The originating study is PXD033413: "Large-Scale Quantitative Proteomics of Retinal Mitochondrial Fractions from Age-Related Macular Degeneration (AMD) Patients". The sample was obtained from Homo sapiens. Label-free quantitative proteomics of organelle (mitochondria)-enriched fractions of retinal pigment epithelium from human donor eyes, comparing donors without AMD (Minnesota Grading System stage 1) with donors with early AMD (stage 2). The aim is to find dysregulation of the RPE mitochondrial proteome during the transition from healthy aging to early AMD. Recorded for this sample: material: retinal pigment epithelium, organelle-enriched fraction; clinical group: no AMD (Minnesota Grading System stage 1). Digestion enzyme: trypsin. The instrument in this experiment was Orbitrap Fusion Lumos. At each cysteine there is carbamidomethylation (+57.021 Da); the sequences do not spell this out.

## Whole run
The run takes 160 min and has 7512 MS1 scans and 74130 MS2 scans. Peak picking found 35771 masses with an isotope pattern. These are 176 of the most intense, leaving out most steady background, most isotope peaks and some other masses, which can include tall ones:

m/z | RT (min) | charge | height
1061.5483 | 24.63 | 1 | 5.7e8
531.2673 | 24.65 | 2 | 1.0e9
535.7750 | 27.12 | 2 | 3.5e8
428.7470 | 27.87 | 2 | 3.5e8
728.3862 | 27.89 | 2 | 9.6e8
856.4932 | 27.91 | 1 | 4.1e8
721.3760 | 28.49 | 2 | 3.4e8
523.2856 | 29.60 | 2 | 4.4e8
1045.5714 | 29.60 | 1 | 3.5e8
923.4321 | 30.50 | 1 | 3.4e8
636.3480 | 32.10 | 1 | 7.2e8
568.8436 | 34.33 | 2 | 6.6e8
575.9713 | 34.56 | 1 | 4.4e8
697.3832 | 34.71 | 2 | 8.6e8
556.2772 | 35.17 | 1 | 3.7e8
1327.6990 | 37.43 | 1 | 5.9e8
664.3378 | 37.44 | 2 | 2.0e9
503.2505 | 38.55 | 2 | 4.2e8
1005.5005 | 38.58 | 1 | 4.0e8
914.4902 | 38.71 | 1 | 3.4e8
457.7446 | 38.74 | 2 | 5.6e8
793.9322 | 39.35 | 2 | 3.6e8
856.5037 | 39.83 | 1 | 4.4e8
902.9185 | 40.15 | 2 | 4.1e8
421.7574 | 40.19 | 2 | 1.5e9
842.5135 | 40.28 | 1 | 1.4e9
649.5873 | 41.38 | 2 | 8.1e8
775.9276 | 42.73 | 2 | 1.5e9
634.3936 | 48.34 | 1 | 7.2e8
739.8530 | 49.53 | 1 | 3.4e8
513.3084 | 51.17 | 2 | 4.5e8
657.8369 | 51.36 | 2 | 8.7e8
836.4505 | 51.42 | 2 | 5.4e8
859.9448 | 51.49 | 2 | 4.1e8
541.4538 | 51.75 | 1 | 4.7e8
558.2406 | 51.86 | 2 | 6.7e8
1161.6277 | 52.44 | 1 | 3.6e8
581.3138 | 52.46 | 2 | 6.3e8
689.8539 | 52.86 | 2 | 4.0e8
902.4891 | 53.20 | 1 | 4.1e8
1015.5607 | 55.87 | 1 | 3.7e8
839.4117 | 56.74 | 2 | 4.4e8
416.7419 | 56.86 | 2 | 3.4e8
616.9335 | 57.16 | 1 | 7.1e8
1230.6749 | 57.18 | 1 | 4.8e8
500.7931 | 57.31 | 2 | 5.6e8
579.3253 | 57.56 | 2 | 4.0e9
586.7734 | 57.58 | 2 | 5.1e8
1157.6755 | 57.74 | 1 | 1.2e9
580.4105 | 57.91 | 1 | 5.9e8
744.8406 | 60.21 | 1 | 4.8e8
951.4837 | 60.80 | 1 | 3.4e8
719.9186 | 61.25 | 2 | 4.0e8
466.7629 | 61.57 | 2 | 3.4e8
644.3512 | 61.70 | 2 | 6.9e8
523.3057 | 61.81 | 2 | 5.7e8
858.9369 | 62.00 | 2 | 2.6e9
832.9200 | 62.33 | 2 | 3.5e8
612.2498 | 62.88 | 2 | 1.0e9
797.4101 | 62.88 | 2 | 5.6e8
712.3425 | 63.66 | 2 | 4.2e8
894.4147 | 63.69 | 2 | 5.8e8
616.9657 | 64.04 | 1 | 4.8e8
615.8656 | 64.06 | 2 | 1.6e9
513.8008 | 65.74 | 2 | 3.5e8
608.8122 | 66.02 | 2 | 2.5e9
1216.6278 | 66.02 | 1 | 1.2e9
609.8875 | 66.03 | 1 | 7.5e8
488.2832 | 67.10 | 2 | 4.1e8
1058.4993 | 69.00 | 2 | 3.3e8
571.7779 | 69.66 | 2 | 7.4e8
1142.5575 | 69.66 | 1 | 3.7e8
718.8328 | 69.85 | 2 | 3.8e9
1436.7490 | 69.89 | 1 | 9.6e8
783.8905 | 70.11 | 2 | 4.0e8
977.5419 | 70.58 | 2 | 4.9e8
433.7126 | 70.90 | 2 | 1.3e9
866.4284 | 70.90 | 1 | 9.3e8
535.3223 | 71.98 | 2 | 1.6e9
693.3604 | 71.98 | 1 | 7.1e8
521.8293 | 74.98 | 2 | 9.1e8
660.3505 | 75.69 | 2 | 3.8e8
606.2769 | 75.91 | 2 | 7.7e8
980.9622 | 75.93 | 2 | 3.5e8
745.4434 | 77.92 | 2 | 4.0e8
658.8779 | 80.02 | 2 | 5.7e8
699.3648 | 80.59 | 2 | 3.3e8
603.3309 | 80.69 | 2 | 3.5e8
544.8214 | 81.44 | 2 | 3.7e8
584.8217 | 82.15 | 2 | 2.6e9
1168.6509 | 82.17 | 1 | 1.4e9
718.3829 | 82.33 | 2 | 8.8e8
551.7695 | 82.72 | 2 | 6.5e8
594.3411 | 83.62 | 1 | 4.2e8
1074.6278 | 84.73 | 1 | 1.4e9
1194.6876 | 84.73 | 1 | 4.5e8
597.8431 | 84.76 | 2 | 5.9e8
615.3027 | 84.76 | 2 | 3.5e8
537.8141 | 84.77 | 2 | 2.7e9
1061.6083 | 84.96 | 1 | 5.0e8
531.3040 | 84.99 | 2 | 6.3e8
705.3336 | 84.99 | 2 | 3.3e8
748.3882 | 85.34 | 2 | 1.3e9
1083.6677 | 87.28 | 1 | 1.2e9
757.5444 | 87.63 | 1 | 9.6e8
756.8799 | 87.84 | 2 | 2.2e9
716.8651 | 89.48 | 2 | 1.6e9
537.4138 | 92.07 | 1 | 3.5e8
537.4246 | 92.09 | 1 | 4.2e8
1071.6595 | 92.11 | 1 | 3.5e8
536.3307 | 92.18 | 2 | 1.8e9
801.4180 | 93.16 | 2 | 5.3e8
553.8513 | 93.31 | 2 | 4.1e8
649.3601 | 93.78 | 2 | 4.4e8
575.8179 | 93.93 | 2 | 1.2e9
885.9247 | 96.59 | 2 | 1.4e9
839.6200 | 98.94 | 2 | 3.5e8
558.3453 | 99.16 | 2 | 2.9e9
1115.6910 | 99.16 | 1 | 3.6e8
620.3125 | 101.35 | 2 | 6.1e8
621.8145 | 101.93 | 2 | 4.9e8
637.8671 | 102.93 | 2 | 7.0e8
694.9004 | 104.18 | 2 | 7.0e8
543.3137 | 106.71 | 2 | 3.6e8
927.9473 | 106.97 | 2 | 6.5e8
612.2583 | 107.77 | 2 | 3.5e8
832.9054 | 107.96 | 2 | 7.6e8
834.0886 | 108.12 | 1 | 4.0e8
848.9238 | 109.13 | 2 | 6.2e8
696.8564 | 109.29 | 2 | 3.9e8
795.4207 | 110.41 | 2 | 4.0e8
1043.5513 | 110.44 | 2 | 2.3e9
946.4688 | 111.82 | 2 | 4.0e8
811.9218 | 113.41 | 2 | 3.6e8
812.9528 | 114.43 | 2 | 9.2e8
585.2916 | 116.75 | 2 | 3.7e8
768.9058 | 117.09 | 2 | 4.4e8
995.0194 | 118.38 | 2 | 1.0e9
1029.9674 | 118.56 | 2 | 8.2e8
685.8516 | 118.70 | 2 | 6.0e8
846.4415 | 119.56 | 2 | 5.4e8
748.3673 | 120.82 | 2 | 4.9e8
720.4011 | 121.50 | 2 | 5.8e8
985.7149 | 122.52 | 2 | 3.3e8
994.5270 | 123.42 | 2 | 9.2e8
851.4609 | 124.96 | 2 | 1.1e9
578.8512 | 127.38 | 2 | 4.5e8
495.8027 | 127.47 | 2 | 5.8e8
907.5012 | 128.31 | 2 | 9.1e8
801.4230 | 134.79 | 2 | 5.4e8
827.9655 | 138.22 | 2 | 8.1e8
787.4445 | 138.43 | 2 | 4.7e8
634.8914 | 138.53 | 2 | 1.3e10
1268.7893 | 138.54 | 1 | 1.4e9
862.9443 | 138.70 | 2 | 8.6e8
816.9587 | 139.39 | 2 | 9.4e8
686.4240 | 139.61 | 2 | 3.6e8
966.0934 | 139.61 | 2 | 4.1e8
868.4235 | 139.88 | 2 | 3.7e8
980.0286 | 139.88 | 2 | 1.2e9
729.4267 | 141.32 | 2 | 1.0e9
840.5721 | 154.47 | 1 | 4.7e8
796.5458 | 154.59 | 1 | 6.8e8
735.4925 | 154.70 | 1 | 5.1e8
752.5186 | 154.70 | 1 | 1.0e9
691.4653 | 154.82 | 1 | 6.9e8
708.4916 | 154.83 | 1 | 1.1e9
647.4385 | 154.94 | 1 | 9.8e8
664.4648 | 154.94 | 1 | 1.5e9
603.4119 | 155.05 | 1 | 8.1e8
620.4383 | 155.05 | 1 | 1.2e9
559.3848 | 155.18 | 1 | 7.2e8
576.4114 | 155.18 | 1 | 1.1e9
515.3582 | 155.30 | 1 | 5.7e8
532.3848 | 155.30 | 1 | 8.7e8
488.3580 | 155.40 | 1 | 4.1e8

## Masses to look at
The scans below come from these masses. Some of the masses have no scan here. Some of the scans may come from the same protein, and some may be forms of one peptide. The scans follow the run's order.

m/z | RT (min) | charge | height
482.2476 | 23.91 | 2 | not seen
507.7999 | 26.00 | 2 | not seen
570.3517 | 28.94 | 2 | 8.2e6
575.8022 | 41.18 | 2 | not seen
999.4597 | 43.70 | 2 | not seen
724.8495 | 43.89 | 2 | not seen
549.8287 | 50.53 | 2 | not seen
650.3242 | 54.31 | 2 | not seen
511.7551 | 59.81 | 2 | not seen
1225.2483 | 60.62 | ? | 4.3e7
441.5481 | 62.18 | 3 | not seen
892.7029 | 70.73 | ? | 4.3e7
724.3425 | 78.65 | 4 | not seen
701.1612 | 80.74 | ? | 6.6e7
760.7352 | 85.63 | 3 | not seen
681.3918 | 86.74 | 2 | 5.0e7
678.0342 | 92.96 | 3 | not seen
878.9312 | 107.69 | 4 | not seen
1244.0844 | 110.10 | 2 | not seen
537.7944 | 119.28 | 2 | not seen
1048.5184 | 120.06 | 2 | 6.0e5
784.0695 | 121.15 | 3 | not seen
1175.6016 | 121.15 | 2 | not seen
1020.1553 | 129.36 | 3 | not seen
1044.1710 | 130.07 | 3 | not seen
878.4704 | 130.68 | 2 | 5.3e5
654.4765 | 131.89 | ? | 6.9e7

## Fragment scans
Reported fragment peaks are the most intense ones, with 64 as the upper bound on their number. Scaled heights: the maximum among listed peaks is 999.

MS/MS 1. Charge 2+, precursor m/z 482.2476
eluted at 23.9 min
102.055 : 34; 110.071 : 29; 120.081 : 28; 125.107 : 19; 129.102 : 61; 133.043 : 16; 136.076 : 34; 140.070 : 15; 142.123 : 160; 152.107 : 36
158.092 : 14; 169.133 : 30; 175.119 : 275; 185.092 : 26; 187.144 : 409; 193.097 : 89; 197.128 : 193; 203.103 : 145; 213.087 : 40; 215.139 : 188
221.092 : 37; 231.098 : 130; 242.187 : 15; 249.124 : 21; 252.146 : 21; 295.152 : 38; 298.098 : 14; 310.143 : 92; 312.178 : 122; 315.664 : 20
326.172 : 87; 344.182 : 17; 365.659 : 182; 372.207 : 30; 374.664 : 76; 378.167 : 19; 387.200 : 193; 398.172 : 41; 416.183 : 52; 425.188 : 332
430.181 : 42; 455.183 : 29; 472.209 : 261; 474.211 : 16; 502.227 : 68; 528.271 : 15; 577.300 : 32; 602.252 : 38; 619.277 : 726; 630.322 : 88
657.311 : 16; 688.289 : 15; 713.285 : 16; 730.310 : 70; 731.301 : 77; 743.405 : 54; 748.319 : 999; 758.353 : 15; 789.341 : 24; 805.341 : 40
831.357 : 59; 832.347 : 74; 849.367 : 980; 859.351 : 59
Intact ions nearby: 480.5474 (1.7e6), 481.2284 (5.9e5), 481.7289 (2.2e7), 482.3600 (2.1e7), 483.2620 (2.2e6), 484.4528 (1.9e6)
First choice: GYLKDPDR
Posterior probability: 0.90
Could also be: nothing close
Source protein: Long-chain-fatty-acid--CoA ligase 6 (ACSL6, Q9UKU0)
Matched peaks:
- 175.119: y1
- 387.200: y3
- 502.227: y4
- 630.322: y5
- 315.664: y5 2+
- 743.405: y6
- 372.207: y6 2+
- 221.092: b2
- 577.300: b5
- 158.092: y1-NH3
- 193.097: a2
- 136.076: imm Y
Probable second peptide in the scan: ITEFCHR [z=2] - b2 215.139, y2 312.178, b3 344.182, y3 472.209, y4 619.277, y5 748.319, y6 849.367

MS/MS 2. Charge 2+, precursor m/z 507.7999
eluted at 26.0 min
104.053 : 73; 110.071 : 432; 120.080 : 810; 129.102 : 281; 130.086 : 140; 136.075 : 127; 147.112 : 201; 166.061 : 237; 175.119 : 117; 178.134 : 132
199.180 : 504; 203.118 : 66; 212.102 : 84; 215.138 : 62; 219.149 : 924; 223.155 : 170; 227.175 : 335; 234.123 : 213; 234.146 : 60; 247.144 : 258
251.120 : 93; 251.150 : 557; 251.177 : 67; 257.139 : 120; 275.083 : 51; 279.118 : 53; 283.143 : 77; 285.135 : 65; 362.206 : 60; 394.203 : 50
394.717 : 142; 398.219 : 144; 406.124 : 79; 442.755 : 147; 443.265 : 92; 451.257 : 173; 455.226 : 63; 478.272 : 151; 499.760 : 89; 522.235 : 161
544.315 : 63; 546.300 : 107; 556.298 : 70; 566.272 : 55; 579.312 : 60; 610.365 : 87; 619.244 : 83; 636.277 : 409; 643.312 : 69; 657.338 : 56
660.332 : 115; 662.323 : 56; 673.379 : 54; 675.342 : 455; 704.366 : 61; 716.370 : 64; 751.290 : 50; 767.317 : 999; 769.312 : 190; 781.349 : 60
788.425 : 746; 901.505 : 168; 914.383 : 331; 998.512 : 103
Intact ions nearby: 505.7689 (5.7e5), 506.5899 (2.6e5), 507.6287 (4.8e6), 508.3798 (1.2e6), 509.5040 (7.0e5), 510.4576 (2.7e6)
First choice: ILIEENRK
Posterior probability: 0.99
Could also be: nothing close
Source protein: Multifunctional procollagen lysine hydroxylase and glycosyltransferase LH3 (PLOD3, O60568)
Matched peaks:
- 147.112: y1
- 546.300: y4
- 675.342: y5
- 788.425: y6
- 394.717: y6 2+
- 901.505: y7
- 451.257: y7 2+
- 227.175: b2
- 129.102: y1-H2O
- 130.086: y1-NH3
- 657.338: y5-H2O
- 199.180: a2
Probable second peptide in the scan: VFMNCQSK [z=2] - y2 234.146, b2 247.144, y3 362.206, y4 522.235, y5 636.277, y6 767.317, y7 914.383

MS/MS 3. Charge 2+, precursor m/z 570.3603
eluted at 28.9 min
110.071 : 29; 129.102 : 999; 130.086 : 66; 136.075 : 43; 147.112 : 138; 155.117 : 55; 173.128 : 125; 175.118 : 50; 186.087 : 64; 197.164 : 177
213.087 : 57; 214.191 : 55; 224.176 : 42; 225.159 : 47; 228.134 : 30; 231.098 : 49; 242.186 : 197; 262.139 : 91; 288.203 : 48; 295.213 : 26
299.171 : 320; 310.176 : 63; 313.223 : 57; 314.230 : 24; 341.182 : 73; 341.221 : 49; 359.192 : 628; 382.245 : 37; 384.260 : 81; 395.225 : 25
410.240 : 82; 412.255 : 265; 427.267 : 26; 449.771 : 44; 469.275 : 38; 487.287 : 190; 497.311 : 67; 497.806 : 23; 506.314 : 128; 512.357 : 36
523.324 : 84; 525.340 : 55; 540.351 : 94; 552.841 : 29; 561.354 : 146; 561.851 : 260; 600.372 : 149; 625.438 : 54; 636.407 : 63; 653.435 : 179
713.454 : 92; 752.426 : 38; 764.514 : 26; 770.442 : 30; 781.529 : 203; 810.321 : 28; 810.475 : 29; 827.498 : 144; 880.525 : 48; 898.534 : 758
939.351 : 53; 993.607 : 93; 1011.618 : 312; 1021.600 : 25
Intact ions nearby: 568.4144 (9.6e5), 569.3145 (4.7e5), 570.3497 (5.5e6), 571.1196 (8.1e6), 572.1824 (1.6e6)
First choice: KIANLLKPDK
Posterior probability: 0.99
Could also be: nothing close
Source protein: Retinol-binding protein 1 (RBP1, P09455)
Matched peaks:
- 147.112: y1
- 262.139: y2
- 359.192: y3
- 487.287: y4
- 600.372: y5
- 713.454: y6
- 827.498: y7
- 898.534: y8
- 449.771: y8 2+
- 1011.618: y9
- 506.314: y9 2+
- 242.186: b2
- 313.223: b3
- 427.267: b4
- 540.351: b5
- 653.435: b6
- 781.529: b7
- 993.607: b9
- 497.311: b9 2+
- 129.102: y1-H2O
- 130.086: y1-NH3
- 341.182: y3-H2O
- 469.275: y4-H2O
- 810.475: y7-NH3
- 880.525: y8-H2O
- 224.176: b2-H2O
- 225.159: b2-NH3
- 295.213: b3-H2O
- 410.240: b4-NH3
- 523.324: b5-NH3
- 636.407: b6-NH3
- 214.191: a2
- 512.357: a5
- 625.438: a6
- 561.354: parent-H2O 2+
- 561.851: parent-NH3 2+
- 186.087: int AN
- 213.087: int PD
- 228.134: int NL
- 299.171: int IAN
- 341.221: int NLL
- 412.255: int IANL

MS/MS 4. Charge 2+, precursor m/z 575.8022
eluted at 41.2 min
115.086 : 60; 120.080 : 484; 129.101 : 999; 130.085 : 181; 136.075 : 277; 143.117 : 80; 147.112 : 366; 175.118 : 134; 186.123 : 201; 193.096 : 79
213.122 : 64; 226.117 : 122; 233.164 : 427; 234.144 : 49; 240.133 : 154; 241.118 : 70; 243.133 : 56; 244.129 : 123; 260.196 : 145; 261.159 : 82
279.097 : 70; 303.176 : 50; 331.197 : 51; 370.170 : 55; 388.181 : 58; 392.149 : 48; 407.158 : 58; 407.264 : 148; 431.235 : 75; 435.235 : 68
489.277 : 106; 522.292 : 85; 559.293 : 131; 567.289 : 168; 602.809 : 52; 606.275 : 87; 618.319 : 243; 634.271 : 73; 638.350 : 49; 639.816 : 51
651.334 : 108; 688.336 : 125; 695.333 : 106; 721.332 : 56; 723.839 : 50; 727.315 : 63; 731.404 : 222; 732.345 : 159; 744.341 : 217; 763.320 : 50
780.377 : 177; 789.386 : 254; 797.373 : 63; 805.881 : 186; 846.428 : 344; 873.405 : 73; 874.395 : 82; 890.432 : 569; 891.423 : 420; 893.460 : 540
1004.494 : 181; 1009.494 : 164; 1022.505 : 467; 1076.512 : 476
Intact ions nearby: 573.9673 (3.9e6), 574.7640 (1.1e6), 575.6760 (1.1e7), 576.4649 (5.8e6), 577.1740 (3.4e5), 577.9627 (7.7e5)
First choice: KELEEDFIK
Posterior probability: 0.99
Could also be: nothing close
Source protein: Coactosin-like protein (COTL1, Q14019)
Matched peaks:
- 147.112: y1
- 260.196: y2
- 407.264: y3
- 522.292: y4
- 651.334: y5
- 780.377: y6
- 893.460: y7
- 1022.505: y8
- 744.341: b6
- 1004.494: b8
- 129.101: y1-H2O
- 130.085: y1-NH3
- 240.133: b2-H2O
- 241.118: b2-NH3
- 727.315: b6-NH3
- 873.405: b7-H2O
- 567.289: parent-NH3 2+
- 120.080: imm F
Probable second peptide in the scan: AAYDIEVNTR [z=2] - y1 175.118, y4 489.277, y5 618.319, y6 731.404, y7 846.428, y8 1009.494

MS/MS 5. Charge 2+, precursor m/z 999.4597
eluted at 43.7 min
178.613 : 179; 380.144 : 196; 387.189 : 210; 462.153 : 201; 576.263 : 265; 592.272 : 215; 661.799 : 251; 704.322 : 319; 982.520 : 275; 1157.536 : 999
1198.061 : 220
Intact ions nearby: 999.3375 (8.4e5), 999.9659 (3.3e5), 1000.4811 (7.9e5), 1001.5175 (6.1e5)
First choice: IGTDYYQPEQVQEQN(deam)GK
Posterior probability: 0.85
Could also be: nothing close
Source protein: Interphotoreceptor matrix proteoglycan 2 (IMPG2, Q9BZV3)
Matched peaks:
- 576.263: y5
- 704.322: y6
- 1157.536: y10
- 387.189: b4
- 380.144: int TDY

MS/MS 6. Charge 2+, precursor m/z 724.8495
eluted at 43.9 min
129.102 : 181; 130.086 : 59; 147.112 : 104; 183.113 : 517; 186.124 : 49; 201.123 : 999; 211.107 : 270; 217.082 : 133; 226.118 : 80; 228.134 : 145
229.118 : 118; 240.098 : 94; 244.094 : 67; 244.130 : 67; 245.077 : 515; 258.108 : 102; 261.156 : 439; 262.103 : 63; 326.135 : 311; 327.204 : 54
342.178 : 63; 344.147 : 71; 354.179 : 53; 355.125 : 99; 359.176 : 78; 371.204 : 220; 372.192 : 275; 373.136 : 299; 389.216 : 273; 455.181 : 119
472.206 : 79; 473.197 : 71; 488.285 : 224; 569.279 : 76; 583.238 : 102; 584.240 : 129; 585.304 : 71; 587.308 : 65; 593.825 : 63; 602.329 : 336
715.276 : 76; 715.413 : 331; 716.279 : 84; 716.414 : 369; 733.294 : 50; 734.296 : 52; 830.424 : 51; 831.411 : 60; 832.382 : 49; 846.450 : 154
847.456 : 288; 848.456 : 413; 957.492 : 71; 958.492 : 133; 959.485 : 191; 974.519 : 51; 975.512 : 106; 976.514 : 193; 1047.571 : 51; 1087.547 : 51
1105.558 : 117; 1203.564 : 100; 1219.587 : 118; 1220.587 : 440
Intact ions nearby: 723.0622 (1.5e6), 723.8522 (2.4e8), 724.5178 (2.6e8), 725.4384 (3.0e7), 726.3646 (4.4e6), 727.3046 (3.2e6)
First choice: DLDELM(ox)EAVLER
Posterior probability: 0.90
Could also be: nothing close
Source protein: Epithelial sodium channel subunit beta (SCNN1B, P51168)
Matched peaks:
- 976.514: y8
- 1105.558: y9
- 1220.587: y10
- 229.118: b2
- 344.147: b3
- 958.492: y8-H2O
- 959.485: y8-NH3
- 1087.547: y9-H2O
- 1203.564: y10-NH3
- 211.107: b2-H2O
- 326.135: b3-H2O
- 455.181: b4-H2O
- 201.123: a2
Probable second peptide in the scan: EVDEQMLNVQNK [z=2] - y1 147.112, y2 261.156, y3 389.216, y4 488.285, y5 602.329, y6 715.413, y7 846.450

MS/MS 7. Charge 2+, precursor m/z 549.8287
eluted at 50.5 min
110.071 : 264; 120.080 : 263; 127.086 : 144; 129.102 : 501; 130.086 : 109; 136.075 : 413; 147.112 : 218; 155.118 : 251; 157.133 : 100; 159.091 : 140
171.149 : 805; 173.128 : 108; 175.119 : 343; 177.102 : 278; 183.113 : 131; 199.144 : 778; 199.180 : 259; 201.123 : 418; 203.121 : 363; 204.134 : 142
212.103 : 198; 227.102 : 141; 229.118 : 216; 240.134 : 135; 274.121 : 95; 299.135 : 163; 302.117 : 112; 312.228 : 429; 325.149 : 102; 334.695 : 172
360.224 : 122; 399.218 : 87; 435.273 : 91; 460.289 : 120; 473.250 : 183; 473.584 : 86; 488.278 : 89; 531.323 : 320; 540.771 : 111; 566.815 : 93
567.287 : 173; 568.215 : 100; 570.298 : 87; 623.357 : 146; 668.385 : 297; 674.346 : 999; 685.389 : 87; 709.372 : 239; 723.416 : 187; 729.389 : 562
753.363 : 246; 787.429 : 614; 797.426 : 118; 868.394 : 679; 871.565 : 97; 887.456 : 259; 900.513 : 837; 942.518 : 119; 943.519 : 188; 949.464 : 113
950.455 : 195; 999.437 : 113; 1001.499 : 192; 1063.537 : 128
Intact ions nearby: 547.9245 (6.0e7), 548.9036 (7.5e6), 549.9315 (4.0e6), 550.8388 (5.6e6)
First choice: VVLIGEQGVGK
Posterior probability: 0.99
Could also be: nothing close
Source protein: GTP-binding protein GEM (GEM, P55040)
Matched peaks:
- 147.112: y1
- 204.134: y2
- 360.224: y4
- 488.278: y5
- 674.346: y7
- 787.429: y8
- 900.513: y9
- 199.144: b2
- 312.228: b3
- 129.102: y1-H2O
- 130.086: y1-NH3
- 171.149: a2
Probable second peptide in the scan: VMDWYQTR [z=2] - y1 175.119, y4 567.287, y5 753.363, y6 868.394, y7 999.437

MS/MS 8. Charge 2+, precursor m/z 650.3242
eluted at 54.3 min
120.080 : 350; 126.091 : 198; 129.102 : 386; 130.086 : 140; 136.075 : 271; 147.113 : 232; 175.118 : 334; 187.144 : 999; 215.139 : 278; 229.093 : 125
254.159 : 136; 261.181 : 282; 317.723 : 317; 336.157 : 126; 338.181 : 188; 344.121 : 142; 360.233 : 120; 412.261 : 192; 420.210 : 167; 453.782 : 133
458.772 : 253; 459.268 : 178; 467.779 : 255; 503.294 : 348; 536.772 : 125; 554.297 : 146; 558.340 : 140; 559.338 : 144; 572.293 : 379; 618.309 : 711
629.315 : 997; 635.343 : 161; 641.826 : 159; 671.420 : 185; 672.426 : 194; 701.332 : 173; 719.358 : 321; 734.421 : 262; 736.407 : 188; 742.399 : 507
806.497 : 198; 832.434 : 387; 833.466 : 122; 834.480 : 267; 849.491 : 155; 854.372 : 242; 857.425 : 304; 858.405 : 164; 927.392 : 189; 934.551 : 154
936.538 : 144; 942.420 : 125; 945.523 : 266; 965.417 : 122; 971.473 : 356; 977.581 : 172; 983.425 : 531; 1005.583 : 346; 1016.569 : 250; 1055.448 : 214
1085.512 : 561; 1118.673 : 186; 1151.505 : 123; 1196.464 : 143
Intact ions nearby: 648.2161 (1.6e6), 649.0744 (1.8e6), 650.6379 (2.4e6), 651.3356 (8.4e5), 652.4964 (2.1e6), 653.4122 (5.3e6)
First choice: TLNNDLGPNWR
Posterior probability: 0.99
Could also be: nothing close
Source protein: Atypical kinase COQ8A, mitochondrial (COQ8A, Q8NI60)
Matched peaks:
- 175.118: y1
- 572.293: y4
- 629.315: y5
- 742.399: y6
- 857.425: y7
- 971.473: y8
- 1085.512: y9
- 215.139: b2
- 420.210: y7-H2O 2+
- 187.144: a2
- 344.121: int NND

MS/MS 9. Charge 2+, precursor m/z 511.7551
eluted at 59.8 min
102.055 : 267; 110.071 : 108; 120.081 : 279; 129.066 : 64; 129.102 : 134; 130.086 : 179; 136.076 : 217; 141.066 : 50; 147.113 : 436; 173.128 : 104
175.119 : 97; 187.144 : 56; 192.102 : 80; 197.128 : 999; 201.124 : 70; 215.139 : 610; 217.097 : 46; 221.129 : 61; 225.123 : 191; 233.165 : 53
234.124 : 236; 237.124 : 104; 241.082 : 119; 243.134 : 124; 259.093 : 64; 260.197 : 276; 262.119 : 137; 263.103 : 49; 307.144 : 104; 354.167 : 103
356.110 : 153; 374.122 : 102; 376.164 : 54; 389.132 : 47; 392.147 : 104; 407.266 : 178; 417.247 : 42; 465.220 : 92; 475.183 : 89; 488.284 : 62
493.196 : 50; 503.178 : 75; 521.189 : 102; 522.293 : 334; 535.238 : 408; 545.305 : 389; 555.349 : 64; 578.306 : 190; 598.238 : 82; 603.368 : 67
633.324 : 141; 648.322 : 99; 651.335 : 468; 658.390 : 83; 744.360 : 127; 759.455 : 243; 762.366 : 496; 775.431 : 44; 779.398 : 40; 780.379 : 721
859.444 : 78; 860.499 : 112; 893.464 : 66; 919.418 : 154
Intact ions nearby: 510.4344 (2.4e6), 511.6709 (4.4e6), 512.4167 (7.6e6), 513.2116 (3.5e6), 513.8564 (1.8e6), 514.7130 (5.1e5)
Against scan 4, this peptide measures about 128.09 Da lighter. The peaks in common include scan 4's y1, y2, y3, y4, y5, y6 and y7.
First choice: ELEEDFIK
Posterior probability: 0.99
Could also be: nothing close
Source protein: Coactosin-like protein (COTL1, Q14019)
Matched peaks:
- 147.113: y1
- 260.197: y2
- 407.266: y3
- 522.293: y4
- 651.335: y5
- 780.379: y6
- 893.464: y7
- 243.134: b2
- 129.102: y1-H2O
- 130.086: y1-NH3
- 633.324: y5-H2O
- 762.366: y6-H2O
- 225.123: b2-H2O
- 354.167: b3-H2O
- 598.238: b5-H2O
- 102.055: a1
- 215.139: a2
- 241.082: int EE-H2O
- 259.093: int EE
- 263.103: int DF
- 356.110: int EED-H2O
- 374.122: int EED
- 392.147: int EDF
- 521.189: int EEDF
- 120.081: imm F
Probable second peptide in the scan: NAAHALPTTLGALER [z=3] - y1 175.119, y3 417.247, b5 465.220, y4 488.284, y5 545.305, b6 578.306, y6 658.390

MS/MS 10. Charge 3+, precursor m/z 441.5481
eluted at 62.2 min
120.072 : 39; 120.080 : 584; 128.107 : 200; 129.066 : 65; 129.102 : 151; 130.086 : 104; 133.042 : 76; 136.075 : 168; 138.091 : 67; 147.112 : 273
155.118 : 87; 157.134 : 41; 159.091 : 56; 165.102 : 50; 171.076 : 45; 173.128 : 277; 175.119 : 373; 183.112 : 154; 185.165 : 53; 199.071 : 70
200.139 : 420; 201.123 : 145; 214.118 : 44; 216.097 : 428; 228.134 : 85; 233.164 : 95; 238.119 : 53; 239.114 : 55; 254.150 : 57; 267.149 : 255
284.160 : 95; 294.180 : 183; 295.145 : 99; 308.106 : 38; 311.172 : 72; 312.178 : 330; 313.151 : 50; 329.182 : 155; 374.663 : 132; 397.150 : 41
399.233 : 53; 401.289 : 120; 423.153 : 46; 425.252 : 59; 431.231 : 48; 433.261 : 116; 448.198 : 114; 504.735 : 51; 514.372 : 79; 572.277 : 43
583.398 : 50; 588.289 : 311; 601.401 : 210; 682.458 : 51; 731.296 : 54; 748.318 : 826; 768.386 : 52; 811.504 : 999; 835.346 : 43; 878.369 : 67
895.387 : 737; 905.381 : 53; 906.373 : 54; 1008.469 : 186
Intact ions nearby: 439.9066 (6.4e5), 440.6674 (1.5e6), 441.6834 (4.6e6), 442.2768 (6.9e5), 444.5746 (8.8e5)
First choice: VTNLFCFEHR
Posterior probability: 0.99
Could also be: nothing close
Source protein: Zinc finger protein-like 1 (ZFPL1, O95159)
Matched peaks:
- 175.119: y1
- 312.178: y2
- 588.289: y4
- 748.318: y5
- 374.663: y5 2+
- 895.387: y6
- 448.198: y6 2+
- 1008.469: y7
- 504.735: y7 2+
- 201.123: b2
- 731.296: y5-NH3
- 183.112: b2-H2O
- 173.128: a2
- 200.139: int NL-CO
- 216.097: int TN
- 228.134: int NL
- 308.106: int FC
- 311.172: int TNL-H2O
- 329.182: int TNL
- 120.080: imm F
- 133.042: imm C(cam)

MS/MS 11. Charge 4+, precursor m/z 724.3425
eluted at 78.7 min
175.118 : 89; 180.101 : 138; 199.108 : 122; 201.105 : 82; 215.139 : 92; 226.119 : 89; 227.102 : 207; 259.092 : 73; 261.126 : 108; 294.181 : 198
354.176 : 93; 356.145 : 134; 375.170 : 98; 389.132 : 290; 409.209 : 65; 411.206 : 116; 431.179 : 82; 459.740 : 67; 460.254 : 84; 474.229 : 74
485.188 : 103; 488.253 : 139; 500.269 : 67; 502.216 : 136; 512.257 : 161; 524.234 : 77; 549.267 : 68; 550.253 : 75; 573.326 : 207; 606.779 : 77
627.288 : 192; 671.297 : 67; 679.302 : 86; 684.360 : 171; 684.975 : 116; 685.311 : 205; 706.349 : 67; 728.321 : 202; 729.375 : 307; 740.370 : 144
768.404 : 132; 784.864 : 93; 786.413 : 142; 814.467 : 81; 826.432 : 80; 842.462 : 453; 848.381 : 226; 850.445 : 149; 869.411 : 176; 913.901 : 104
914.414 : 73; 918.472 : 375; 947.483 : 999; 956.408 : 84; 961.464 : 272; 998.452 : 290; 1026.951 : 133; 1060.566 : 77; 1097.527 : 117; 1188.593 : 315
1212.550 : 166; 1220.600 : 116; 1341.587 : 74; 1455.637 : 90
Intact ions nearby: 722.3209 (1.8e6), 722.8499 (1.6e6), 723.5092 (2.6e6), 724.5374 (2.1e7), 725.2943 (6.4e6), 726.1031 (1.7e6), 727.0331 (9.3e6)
First choice: LTQKEEIPEEELNEDVEEIDHAER
Posterior probability: 0.99
Could also be: nothing close
Source protein: Plasma membrane calcium-transporting ATPase 2 (ATP2B2, Q01814)
Matched peaks:
- 175.118: y1
- 512.257: y4
- 627.288: y5
- 740.370: y6
- 869.411: y7
- 998.452: y8
- 1097.527: y9
- 549.267: y9 2+
- 1212.550: y10
- 606.779: y10 2+
- 1341.587: y11
- 671.297: y11 2+
- 1455.637: y12
- 728.321: y12 2+
- 784.864: y13 2+
- 913.901: y15 2+
- 1026.951: y17 2+
- 684.975: y17 3+
- 215.139: b2
- 729.375: b6
- 842.462: b7
- 814.467: a7
- 356.145: int PEE
- 485.188: int PEEE
- 500.269: int KEEI
- 685.311: y17 3+ isotope

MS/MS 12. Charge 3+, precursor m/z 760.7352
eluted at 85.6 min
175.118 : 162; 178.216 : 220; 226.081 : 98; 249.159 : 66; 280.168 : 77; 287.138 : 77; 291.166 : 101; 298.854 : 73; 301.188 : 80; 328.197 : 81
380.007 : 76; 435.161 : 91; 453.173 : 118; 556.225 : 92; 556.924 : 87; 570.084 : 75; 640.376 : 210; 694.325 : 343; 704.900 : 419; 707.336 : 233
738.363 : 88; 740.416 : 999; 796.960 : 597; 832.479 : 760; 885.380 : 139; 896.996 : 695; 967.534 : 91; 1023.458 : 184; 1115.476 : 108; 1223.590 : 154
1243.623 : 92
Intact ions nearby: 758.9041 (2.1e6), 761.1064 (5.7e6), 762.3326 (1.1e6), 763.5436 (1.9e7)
First choice: EN(deam)SREALAEAALESPRPALVR
Posterior probability: 0.90
Could also be: nothing close
Source protein: Na(+)/H(+) exchange regulatory cofactor NHE-RF1 (NHERF1, O14745)
Matched peaks:
- 175.118: y1
- 640.376: y12 2+
- 704.900: y13 2+
- 740.416: y14 2+
- 796.960: y15 2+
- 832.479: y16 2+
- 896.996: y17 2+

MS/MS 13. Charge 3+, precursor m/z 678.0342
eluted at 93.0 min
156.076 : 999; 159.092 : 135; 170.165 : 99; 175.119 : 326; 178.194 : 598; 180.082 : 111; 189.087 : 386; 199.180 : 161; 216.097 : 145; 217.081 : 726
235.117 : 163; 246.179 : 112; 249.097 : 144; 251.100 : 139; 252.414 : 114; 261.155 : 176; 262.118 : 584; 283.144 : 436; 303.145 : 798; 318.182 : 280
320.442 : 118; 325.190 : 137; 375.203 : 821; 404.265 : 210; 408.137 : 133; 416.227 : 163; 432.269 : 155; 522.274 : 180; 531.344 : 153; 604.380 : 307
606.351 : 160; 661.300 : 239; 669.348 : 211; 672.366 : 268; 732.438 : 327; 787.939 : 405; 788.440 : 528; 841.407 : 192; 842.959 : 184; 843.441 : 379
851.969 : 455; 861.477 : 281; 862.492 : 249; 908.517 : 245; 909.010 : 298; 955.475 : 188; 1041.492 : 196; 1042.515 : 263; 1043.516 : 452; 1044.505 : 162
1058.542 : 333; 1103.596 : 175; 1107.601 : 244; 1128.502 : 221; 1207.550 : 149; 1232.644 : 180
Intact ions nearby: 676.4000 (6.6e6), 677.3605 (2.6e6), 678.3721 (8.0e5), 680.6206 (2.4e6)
First choice: SEIQTLKEEIEQSLTKR
Posterior probability: 0.99
Could also be: nothing close
Source protein: E3 ubiquitin/ISG15 ligase TRIM25 (TRIM25, Q14258)
Matched peaks:
- 175.119: y1
- 404.265: y3
- 604.380: y5
- 732.438: y6
- 861.477: y7
- 1103.596: y9
- 1232.644: y10
- 787.939: y13 2+
- 851.969: y14 2+
- 908.517: y15 2+
- 217.081: b2
- 672.366: b6
- 1058.542: b9
- 842.959: y14-H2O 2+
- 843.441: y14-NH3 2+
- 1041.492: b9-NH3
- 189.087: a2
- 788.440: y13 2+ isotope

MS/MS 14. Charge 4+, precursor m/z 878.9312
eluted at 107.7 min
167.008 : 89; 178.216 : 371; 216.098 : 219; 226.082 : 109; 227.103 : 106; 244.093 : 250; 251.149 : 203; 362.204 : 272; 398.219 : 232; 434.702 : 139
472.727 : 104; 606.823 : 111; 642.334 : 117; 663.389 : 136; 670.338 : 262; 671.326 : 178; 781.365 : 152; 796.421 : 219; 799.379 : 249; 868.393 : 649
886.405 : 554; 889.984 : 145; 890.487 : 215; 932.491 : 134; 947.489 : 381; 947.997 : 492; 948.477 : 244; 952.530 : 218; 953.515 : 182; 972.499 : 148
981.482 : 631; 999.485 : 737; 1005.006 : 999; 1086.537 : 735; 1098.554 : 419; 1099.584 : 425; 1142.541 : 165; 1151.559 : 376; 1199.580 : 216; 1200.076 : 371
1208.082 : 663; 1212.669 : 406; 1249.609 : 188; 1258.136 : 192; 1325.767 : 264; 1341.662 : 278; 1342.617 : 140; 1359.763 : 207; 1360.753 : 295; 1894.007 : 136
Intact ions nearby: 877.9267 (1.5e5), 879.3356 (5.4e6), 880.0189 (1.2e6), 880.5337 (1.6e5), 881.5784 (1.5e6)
First choice: not identified

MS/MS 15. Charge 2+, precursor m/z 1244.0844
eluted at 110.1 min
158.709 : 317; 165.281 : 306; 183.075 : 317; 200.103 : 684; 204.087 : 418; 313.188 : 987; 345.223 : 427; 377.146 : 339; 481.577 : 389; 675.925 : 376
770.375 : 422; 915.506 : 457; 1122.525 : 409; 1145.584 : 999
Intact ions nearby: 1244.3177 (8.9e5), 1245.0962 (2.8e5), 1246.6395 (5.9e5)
First choice: AQLVAGDDEEAGWTELAEQEVAR
Posterior probability: 0.90
Could also be: nothing close
Source protein: BLOC-2 complex member HPS6 (HPS6, Q86YV9)
Matched peaks:
- 345.223: y3
- 915.506: y8
- 1145.584: y10
- 200.103: b2
- 313.188: b3
- 770.375: b8
- 183.075: b2-NH3

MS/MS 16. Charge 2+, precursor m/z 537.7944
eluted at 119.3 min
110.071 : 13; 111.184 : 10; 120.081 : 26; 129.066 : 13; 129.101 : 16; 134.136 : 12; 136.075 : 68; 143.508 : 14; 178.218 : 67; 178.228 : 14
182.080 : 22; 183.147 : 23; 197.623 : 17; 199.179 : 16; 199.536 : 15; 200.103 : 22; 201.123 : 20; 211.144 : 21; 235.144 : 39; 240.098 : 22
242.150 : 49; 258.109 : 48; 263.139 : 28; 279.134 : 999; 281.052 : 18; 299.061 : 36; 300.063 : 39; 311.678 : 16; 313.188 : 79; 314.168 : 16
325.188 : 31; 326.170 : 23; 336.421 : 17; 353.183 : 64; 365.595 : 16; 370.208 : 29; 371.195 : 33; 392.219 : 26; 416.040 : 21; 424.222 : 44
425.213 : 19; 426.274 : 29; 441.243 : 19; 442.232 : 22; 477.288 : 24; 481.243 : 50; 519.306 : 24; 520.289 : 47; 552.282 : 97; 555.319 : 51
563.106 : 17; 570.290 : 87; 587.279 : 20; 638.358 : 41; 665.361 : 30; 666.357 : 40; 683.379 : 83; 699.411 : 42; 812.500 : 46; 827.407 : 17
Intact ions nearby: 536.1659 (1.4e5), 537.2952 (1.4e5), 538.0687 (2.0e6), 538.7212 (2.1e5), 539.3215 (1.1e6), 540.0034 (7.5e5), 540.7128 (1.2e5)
First choice: EQLQALIPY
Posterior probability: 0.99
Could also be: nothing close
Source protein: Atlastin-3 (ATL3, Q6DD88)
Matched peaks:
- 182.080: y1
- 279.134: y2
- 392.219: y3
- 258.109: b2
- 371.195: b3
- 570.290: b5
- 683.379: b6
- 240.098: b2-H2O
- 353.183: b3-H2O
- 481.243: b4-H2O
- 552.282: b5-H2O
- 665.361: b6-H2O
- 666.357: b6-NH3
- 200.103: int QA
- 211.144: int IP
- 242.150: int QL
- 313.188: int LQA
- 370.208: int QLQ
- 426.274: int LQAL
- 136.075: imm Y

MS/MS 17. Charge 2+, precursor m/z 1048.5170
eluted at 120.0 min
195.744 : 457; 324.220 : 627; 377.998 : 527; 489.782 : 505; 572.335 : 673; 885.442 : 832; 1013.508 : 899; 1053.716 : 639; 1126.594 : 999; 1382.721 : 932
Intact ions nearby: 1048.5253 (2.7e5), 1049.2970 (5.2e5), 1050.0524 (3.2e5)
First choice: IQEDDLQQLQLFTEYGR
Posterior probability: 0.90
Could also be: nothing close
Source protein: Atlastin-3 (ATL3, Q6DD88)
Matched peaks:
- 885.442: y7
- 1013.508: y8
- 1126.594: y9
- 1382.721: y11

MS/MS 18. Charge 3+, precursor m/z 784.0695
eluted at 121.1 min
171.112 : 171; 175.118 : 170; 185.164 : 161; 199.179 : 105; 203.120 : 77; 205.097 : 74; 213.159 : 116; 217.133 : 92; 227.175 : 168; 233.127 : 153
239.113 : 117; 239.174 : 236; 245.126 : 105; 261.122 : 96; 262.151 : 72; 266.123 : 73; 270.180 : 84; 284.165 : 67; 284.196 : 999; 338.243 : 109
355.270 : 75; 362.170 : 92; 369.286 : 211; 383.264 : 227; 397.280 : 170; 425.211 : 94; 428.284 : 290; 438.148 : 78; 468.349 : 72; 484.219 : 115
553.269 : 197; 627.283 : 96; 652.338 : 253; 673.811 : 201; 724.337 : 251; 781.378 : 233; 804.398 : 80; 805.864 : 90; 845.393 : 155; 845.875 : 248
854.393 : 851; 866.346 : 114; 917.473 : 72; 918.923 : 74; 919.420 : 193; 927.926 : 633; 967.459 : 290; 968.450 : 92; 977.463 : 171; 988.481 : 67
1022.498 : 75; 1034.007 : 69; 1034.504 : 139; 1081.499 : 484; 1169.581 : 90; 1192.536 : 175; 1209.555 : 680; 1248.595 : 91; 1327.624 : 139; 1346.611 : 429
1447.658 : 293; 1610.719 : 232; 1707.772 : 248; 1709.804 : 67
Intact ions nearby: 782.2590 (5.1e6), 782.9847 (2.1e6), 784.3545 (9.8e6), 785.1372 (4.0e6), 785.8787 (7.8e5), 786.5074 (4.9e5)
First choice: LGLLVFPYTHQNWEVQYSR
Posterior probability: 0.99
Could also be: nothing close
Source protein: Protein YIF1A (YIF1A, O95070)
Matched peaks:
- 175.118: y1
- 262.151: y2
- 425.211: y3
- 553.269: y4
- 652.338: y5
- 781.378: y6
- 967.459: y7
- 1081.499: y8
- 1209.555: y9
- 1346.611: y10
- 673.811: y10 2+
- 1447.658: y11
- 724.337: y11 2+
- 1610.719: y12
- 805.864: y12 2+
- 1707.772: y13
- 854.393: y13 2+
- 927.926: y14 2+
- 977.463: y15 2+
- 1034.007: y16 2+
- 171.112: b2
- 284.196: b3
- 397.280: b4
- 245.126: y2-NH3
- 1192.536: y9-NH3
- 845.393: y13-H2O 2+
- 845.875: y13-NH3 2+
- 918.923: y14-H2O 2+
- 919.420: y14-NH3 2+
- 968.450: y15-H2O 2+
- 369.286: a4
- 185.164: int LV-CO
- 199.179: int LL-CO
- 213.159: int LV
- 227.175: int LL
- 233.127: int PY-CO
- 239.113: int TH
- 261.122: int PY
- 266.123: int HQ
- 362.170: int PYT
- 383.264: int GLLV
- 627.283: int PYTHQ
- 1034.504: y16 2+ isotope

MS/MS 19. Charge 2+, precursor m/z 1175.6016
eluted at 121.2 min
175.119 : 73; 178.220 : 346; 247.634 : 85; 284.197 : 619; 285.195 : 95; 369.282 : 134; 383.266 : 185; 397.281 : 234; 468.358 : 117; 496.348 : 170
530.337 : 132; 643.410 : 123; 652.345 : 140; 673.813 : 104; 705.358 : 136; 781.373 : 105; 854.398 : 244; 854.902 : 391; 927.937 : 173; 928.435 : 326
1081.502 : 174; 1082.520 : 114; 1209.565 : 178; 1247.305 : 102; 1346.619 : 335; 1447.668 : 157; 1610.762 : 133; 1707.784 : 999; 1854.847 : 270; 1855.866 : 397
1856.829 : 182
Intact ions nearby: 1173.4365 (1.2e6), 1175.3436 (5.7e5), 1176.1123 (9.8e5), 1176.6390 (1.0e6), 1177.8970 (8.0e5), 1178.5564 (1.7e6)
The same neutral mass as scan 18, in a different charge state and at about the same time. The peaks in common include that scan's y8, y9, y10, y10 2+, y11, y13, y13 2+ and y14 2+.
First choice: LGLLVFPYTHQNWEVQYSR
Posterior probability: 0.99
Could also be: nothing close
Source protein: Protein YIF1A (YIF1A, O95070)
Matched peaks:
- 175.119: y1
- 652.345: y5
- 781.373: y6
- 1081.502: y8
- 1209.565: y9
- 1346.619: y10
- 673.813: y10 2+
- 1447.668: y11
- 1707.784: y13
- 854.398: y13 2+
- 1854.847: y14
- 927.937: y14 2+
- 284.197: b3
- 397.281: b4
- 496.348: b5
- 643.410: b6
- 383.266: int GLLV
- 854.902: y13 2+ isotope
- 928.435: y14 2+ isotope
- 1855.866: y14 isotope

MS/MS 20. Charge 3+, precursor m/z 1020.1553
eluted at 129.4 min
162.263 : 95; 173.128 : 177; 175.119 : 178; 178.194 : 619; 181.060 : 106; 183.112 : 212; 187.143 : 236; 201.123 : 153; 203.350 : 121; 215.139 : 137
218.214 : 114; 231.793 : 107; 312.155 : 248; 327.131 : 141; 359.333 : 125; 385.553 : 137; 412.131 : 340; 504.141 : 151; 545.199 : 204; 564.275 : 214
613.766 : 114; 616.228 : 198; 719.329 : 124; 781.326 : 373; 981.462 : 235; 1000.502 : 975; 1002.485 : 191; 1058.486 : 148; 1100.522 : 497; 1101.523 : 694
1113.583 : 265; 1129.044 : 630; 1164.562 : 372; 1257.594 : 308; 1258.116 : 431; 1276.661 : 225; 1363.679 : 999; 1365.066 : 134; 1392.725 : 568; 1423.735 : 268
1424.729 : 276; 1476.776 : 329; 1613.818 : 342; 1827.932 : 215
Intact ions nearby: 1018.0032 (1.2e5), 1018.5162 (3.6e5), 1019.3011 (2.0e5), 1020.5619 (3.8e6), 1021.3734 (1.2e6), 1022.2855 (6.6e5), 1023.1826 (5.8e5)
First choice: VTESQWAPTCADVHISYLPLAHMFER
Posterior probability: 0.99
Could also be: nothing close
Source protein: a variant or close relative of Long-chain-fatty-acid--CoA ligase 6 (ACSL6, Q9UKU0)
Matched peaks:
- 175.119: y1
- 719.329: y5
- 1000.502: y8
- 1113.583: y9
- 1363.679: y11
- 1476.776: y12
- 1613.818: y13
- 1827.932: y15
- 1129.044: y19 2+
- 1164.562: y20 2+
- 1257.594: y21 2+
- 201.123: b2
- 183.112: b2-H2O
- 312.155: b3-H2O
- 173.128: a2
- 545.199: int PTCAD

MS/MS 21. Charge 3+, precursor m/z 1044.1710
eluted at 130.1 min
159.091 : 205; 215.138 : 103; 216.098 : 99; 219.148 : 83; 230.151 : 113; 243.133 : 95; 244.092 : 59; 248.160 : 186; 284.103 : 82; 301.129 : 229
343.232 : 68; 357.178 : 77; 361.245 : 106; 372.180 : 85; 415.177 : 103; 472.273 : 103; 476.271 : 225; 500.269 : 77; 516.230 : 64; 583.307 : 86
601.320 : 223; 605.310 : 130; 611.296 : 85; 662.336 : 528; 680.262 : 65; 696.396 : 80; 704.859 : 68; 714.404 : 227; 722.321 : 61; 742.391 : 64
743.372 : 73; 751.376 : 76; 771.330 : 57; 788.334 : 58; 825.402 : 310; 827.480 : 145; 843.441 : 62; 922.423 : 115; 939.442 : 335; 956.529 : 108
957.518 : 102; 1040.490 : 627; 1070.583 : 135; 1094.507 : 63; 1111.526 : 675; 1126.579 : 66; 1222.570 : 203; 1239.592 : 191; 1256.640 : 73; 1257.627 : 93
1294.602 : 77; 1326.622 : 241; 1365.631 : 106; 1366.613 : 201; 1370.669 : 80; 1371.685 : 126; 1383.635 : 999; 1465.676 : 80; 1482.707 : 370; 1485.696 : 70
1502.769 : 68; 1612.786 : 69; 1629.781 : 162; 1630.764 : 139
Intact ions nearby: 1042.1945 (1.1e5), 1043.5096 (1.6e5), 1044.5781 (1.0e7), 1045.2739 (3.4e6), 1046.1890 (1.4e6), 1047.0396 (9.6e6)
First choice: LTKEEILENWNMFVGSQATNYGEDLTK
Posterior probability: 0.99
Could also be: nothing close
Source protein: Reticulocalbin-1 (RCN1, Q15293)
Matched peaks:
- 248.160: y2
- 361.245: y3
- 476.271: y4
- 605.310: y5
- 662.336: y6
- 825.402: y7
- 939.442: y8
- 1040.490: y9
- 1111.526: y10
- 1239.592: y11
- 1326.622: y12
- 1383.635: y13
- 1482.707: y14
- 1629.781: y15
- 215.138: b2
- 343.232: b3
- 472.273: b4
- 601.320: b5
- 714.404: b6
- 827.480: b7
- 956.529: b8
- 1070.583: b9
- 1256.640: b10
- 751.376: b12 2+
- 230.151: y2-H2O
- 922.423: y8-NH3
- 1094.507: y10-NH3
- 1222.570: y11-NH3
- 611.296: y11-H2O 2+
- 1365.631: y13-H2O
- 1366.613: y13-NH3
- 1465.676: y14-NH3
- 583.307: b5-H2O
- 696.396: b6-H2O
- 216.098: int SQ
- 243.133: int EI
- 244.092: int EN
- 301.129: int NW
- 357.178: int LEN
- 500.269: int KEEI
- 159.091: imm W

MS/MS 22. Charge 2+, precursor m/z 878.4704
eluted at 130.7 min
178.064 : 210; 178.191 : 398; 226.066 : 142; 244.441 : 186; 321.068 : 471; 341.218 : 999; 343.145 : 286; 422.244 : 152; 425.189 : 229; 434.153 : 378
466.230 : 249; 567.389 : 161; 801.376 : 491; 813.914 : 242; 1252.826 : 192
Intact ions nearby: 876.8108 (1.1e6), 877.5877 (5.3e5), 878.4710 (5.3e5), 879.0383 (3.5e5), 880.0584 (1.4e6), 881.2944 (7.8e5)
First choice: CCILTEEGLLLIPPK
Posterior probability: 0.90
Could also be: nothing close
Source protein: Pleckstrin homology-like domain family A member 1 (PHLDA1, Q8WV24)
Matched peaks:
- 341.218: y3
- 567.389: y5
- 321.068: b2
- 434.153: b3

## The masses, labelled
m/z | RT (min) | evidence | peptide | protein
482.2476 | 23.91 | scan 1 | GYLKDPDR | ACSL6
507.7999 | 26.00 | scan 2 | ILIEENRK | PLOD3
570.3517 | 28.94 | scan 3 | KIANLLKPDK | RBP1
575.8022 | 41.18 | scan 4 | KELEEDFIK | COTL1
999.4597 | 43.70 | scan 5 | IGTDYYQPEQVQEQN(deam)GK | IMPG2
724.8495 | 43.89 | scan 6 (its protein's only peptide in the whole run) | DLDELM(ox)EAVLER | SCNN1B (rests on one peptide)
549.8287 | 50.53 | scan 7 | VVLIGEQGVGK | GEM
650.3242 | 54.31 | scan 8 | TLNNDLGPNWR | COQ8A
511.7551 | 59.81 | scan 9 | ELEEDFIK | COTL1
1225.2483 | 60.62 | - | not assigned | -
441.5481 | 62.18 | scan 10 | VTNLFCFEHR | ZFPL1
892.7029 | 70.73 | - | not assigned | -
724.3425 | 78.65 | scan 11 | LTQKEEIPEEELNEDVEEIDHAER | ATP2B2
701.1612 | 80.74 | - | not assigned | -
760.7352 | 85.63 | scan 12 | EN(deam)SREALAEAALESPRPALVR | NHERF1
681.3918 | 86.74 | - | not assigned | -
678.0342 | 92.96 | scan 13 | SEIQTLKEEIEQSLTKR | TRIM25
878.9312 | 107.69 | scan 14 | not assigned | -
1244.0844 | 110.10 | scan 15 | AQLVAGDDEEAGWTELAEQEVAR | HPS6
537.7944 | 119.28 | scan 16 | EQLQALIPY | ATL3
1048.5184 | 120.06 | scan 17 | IQEDDLQQLQLFTEYGR | ATL3
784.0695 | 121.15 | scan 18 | LGLLVFPYTHQNWEVQYSR | YIF1A
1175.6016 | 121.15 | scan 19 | LGLLVFPYTHQNWEVQYSR | YIF1A
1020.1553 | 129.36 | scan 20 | VTESQWAPTCADVHISYLPLAHMFER | a variant or close relative of ACSL6
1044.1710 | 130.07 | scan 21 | LTKEEILENWNMFVGSQATNYGEDLTK | RCN1
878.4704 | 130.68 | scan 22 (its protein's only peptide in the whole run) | CCILTEEGLLLIPPK | PHLDA1 (rests on one peptide)
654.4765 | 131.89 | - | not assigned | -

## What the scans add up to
- Scans 1 and 20: 2 peptides of Long-chain-fatty-acid--CoA ligase 6 (ACSL6, Q9UKU0) or of its close relatives.
- Scans 4 and 9: 2 peptides of Coactosin-like protein (COTL1, Q14019). These scans cover residues 118-126 of its 142 residues.
- Scans 16 and 17: 2 peptides of Atlastin-3 (ATL3, Q6DD88). These scans cover residues 178-194 and 291-299 of its 541 residues.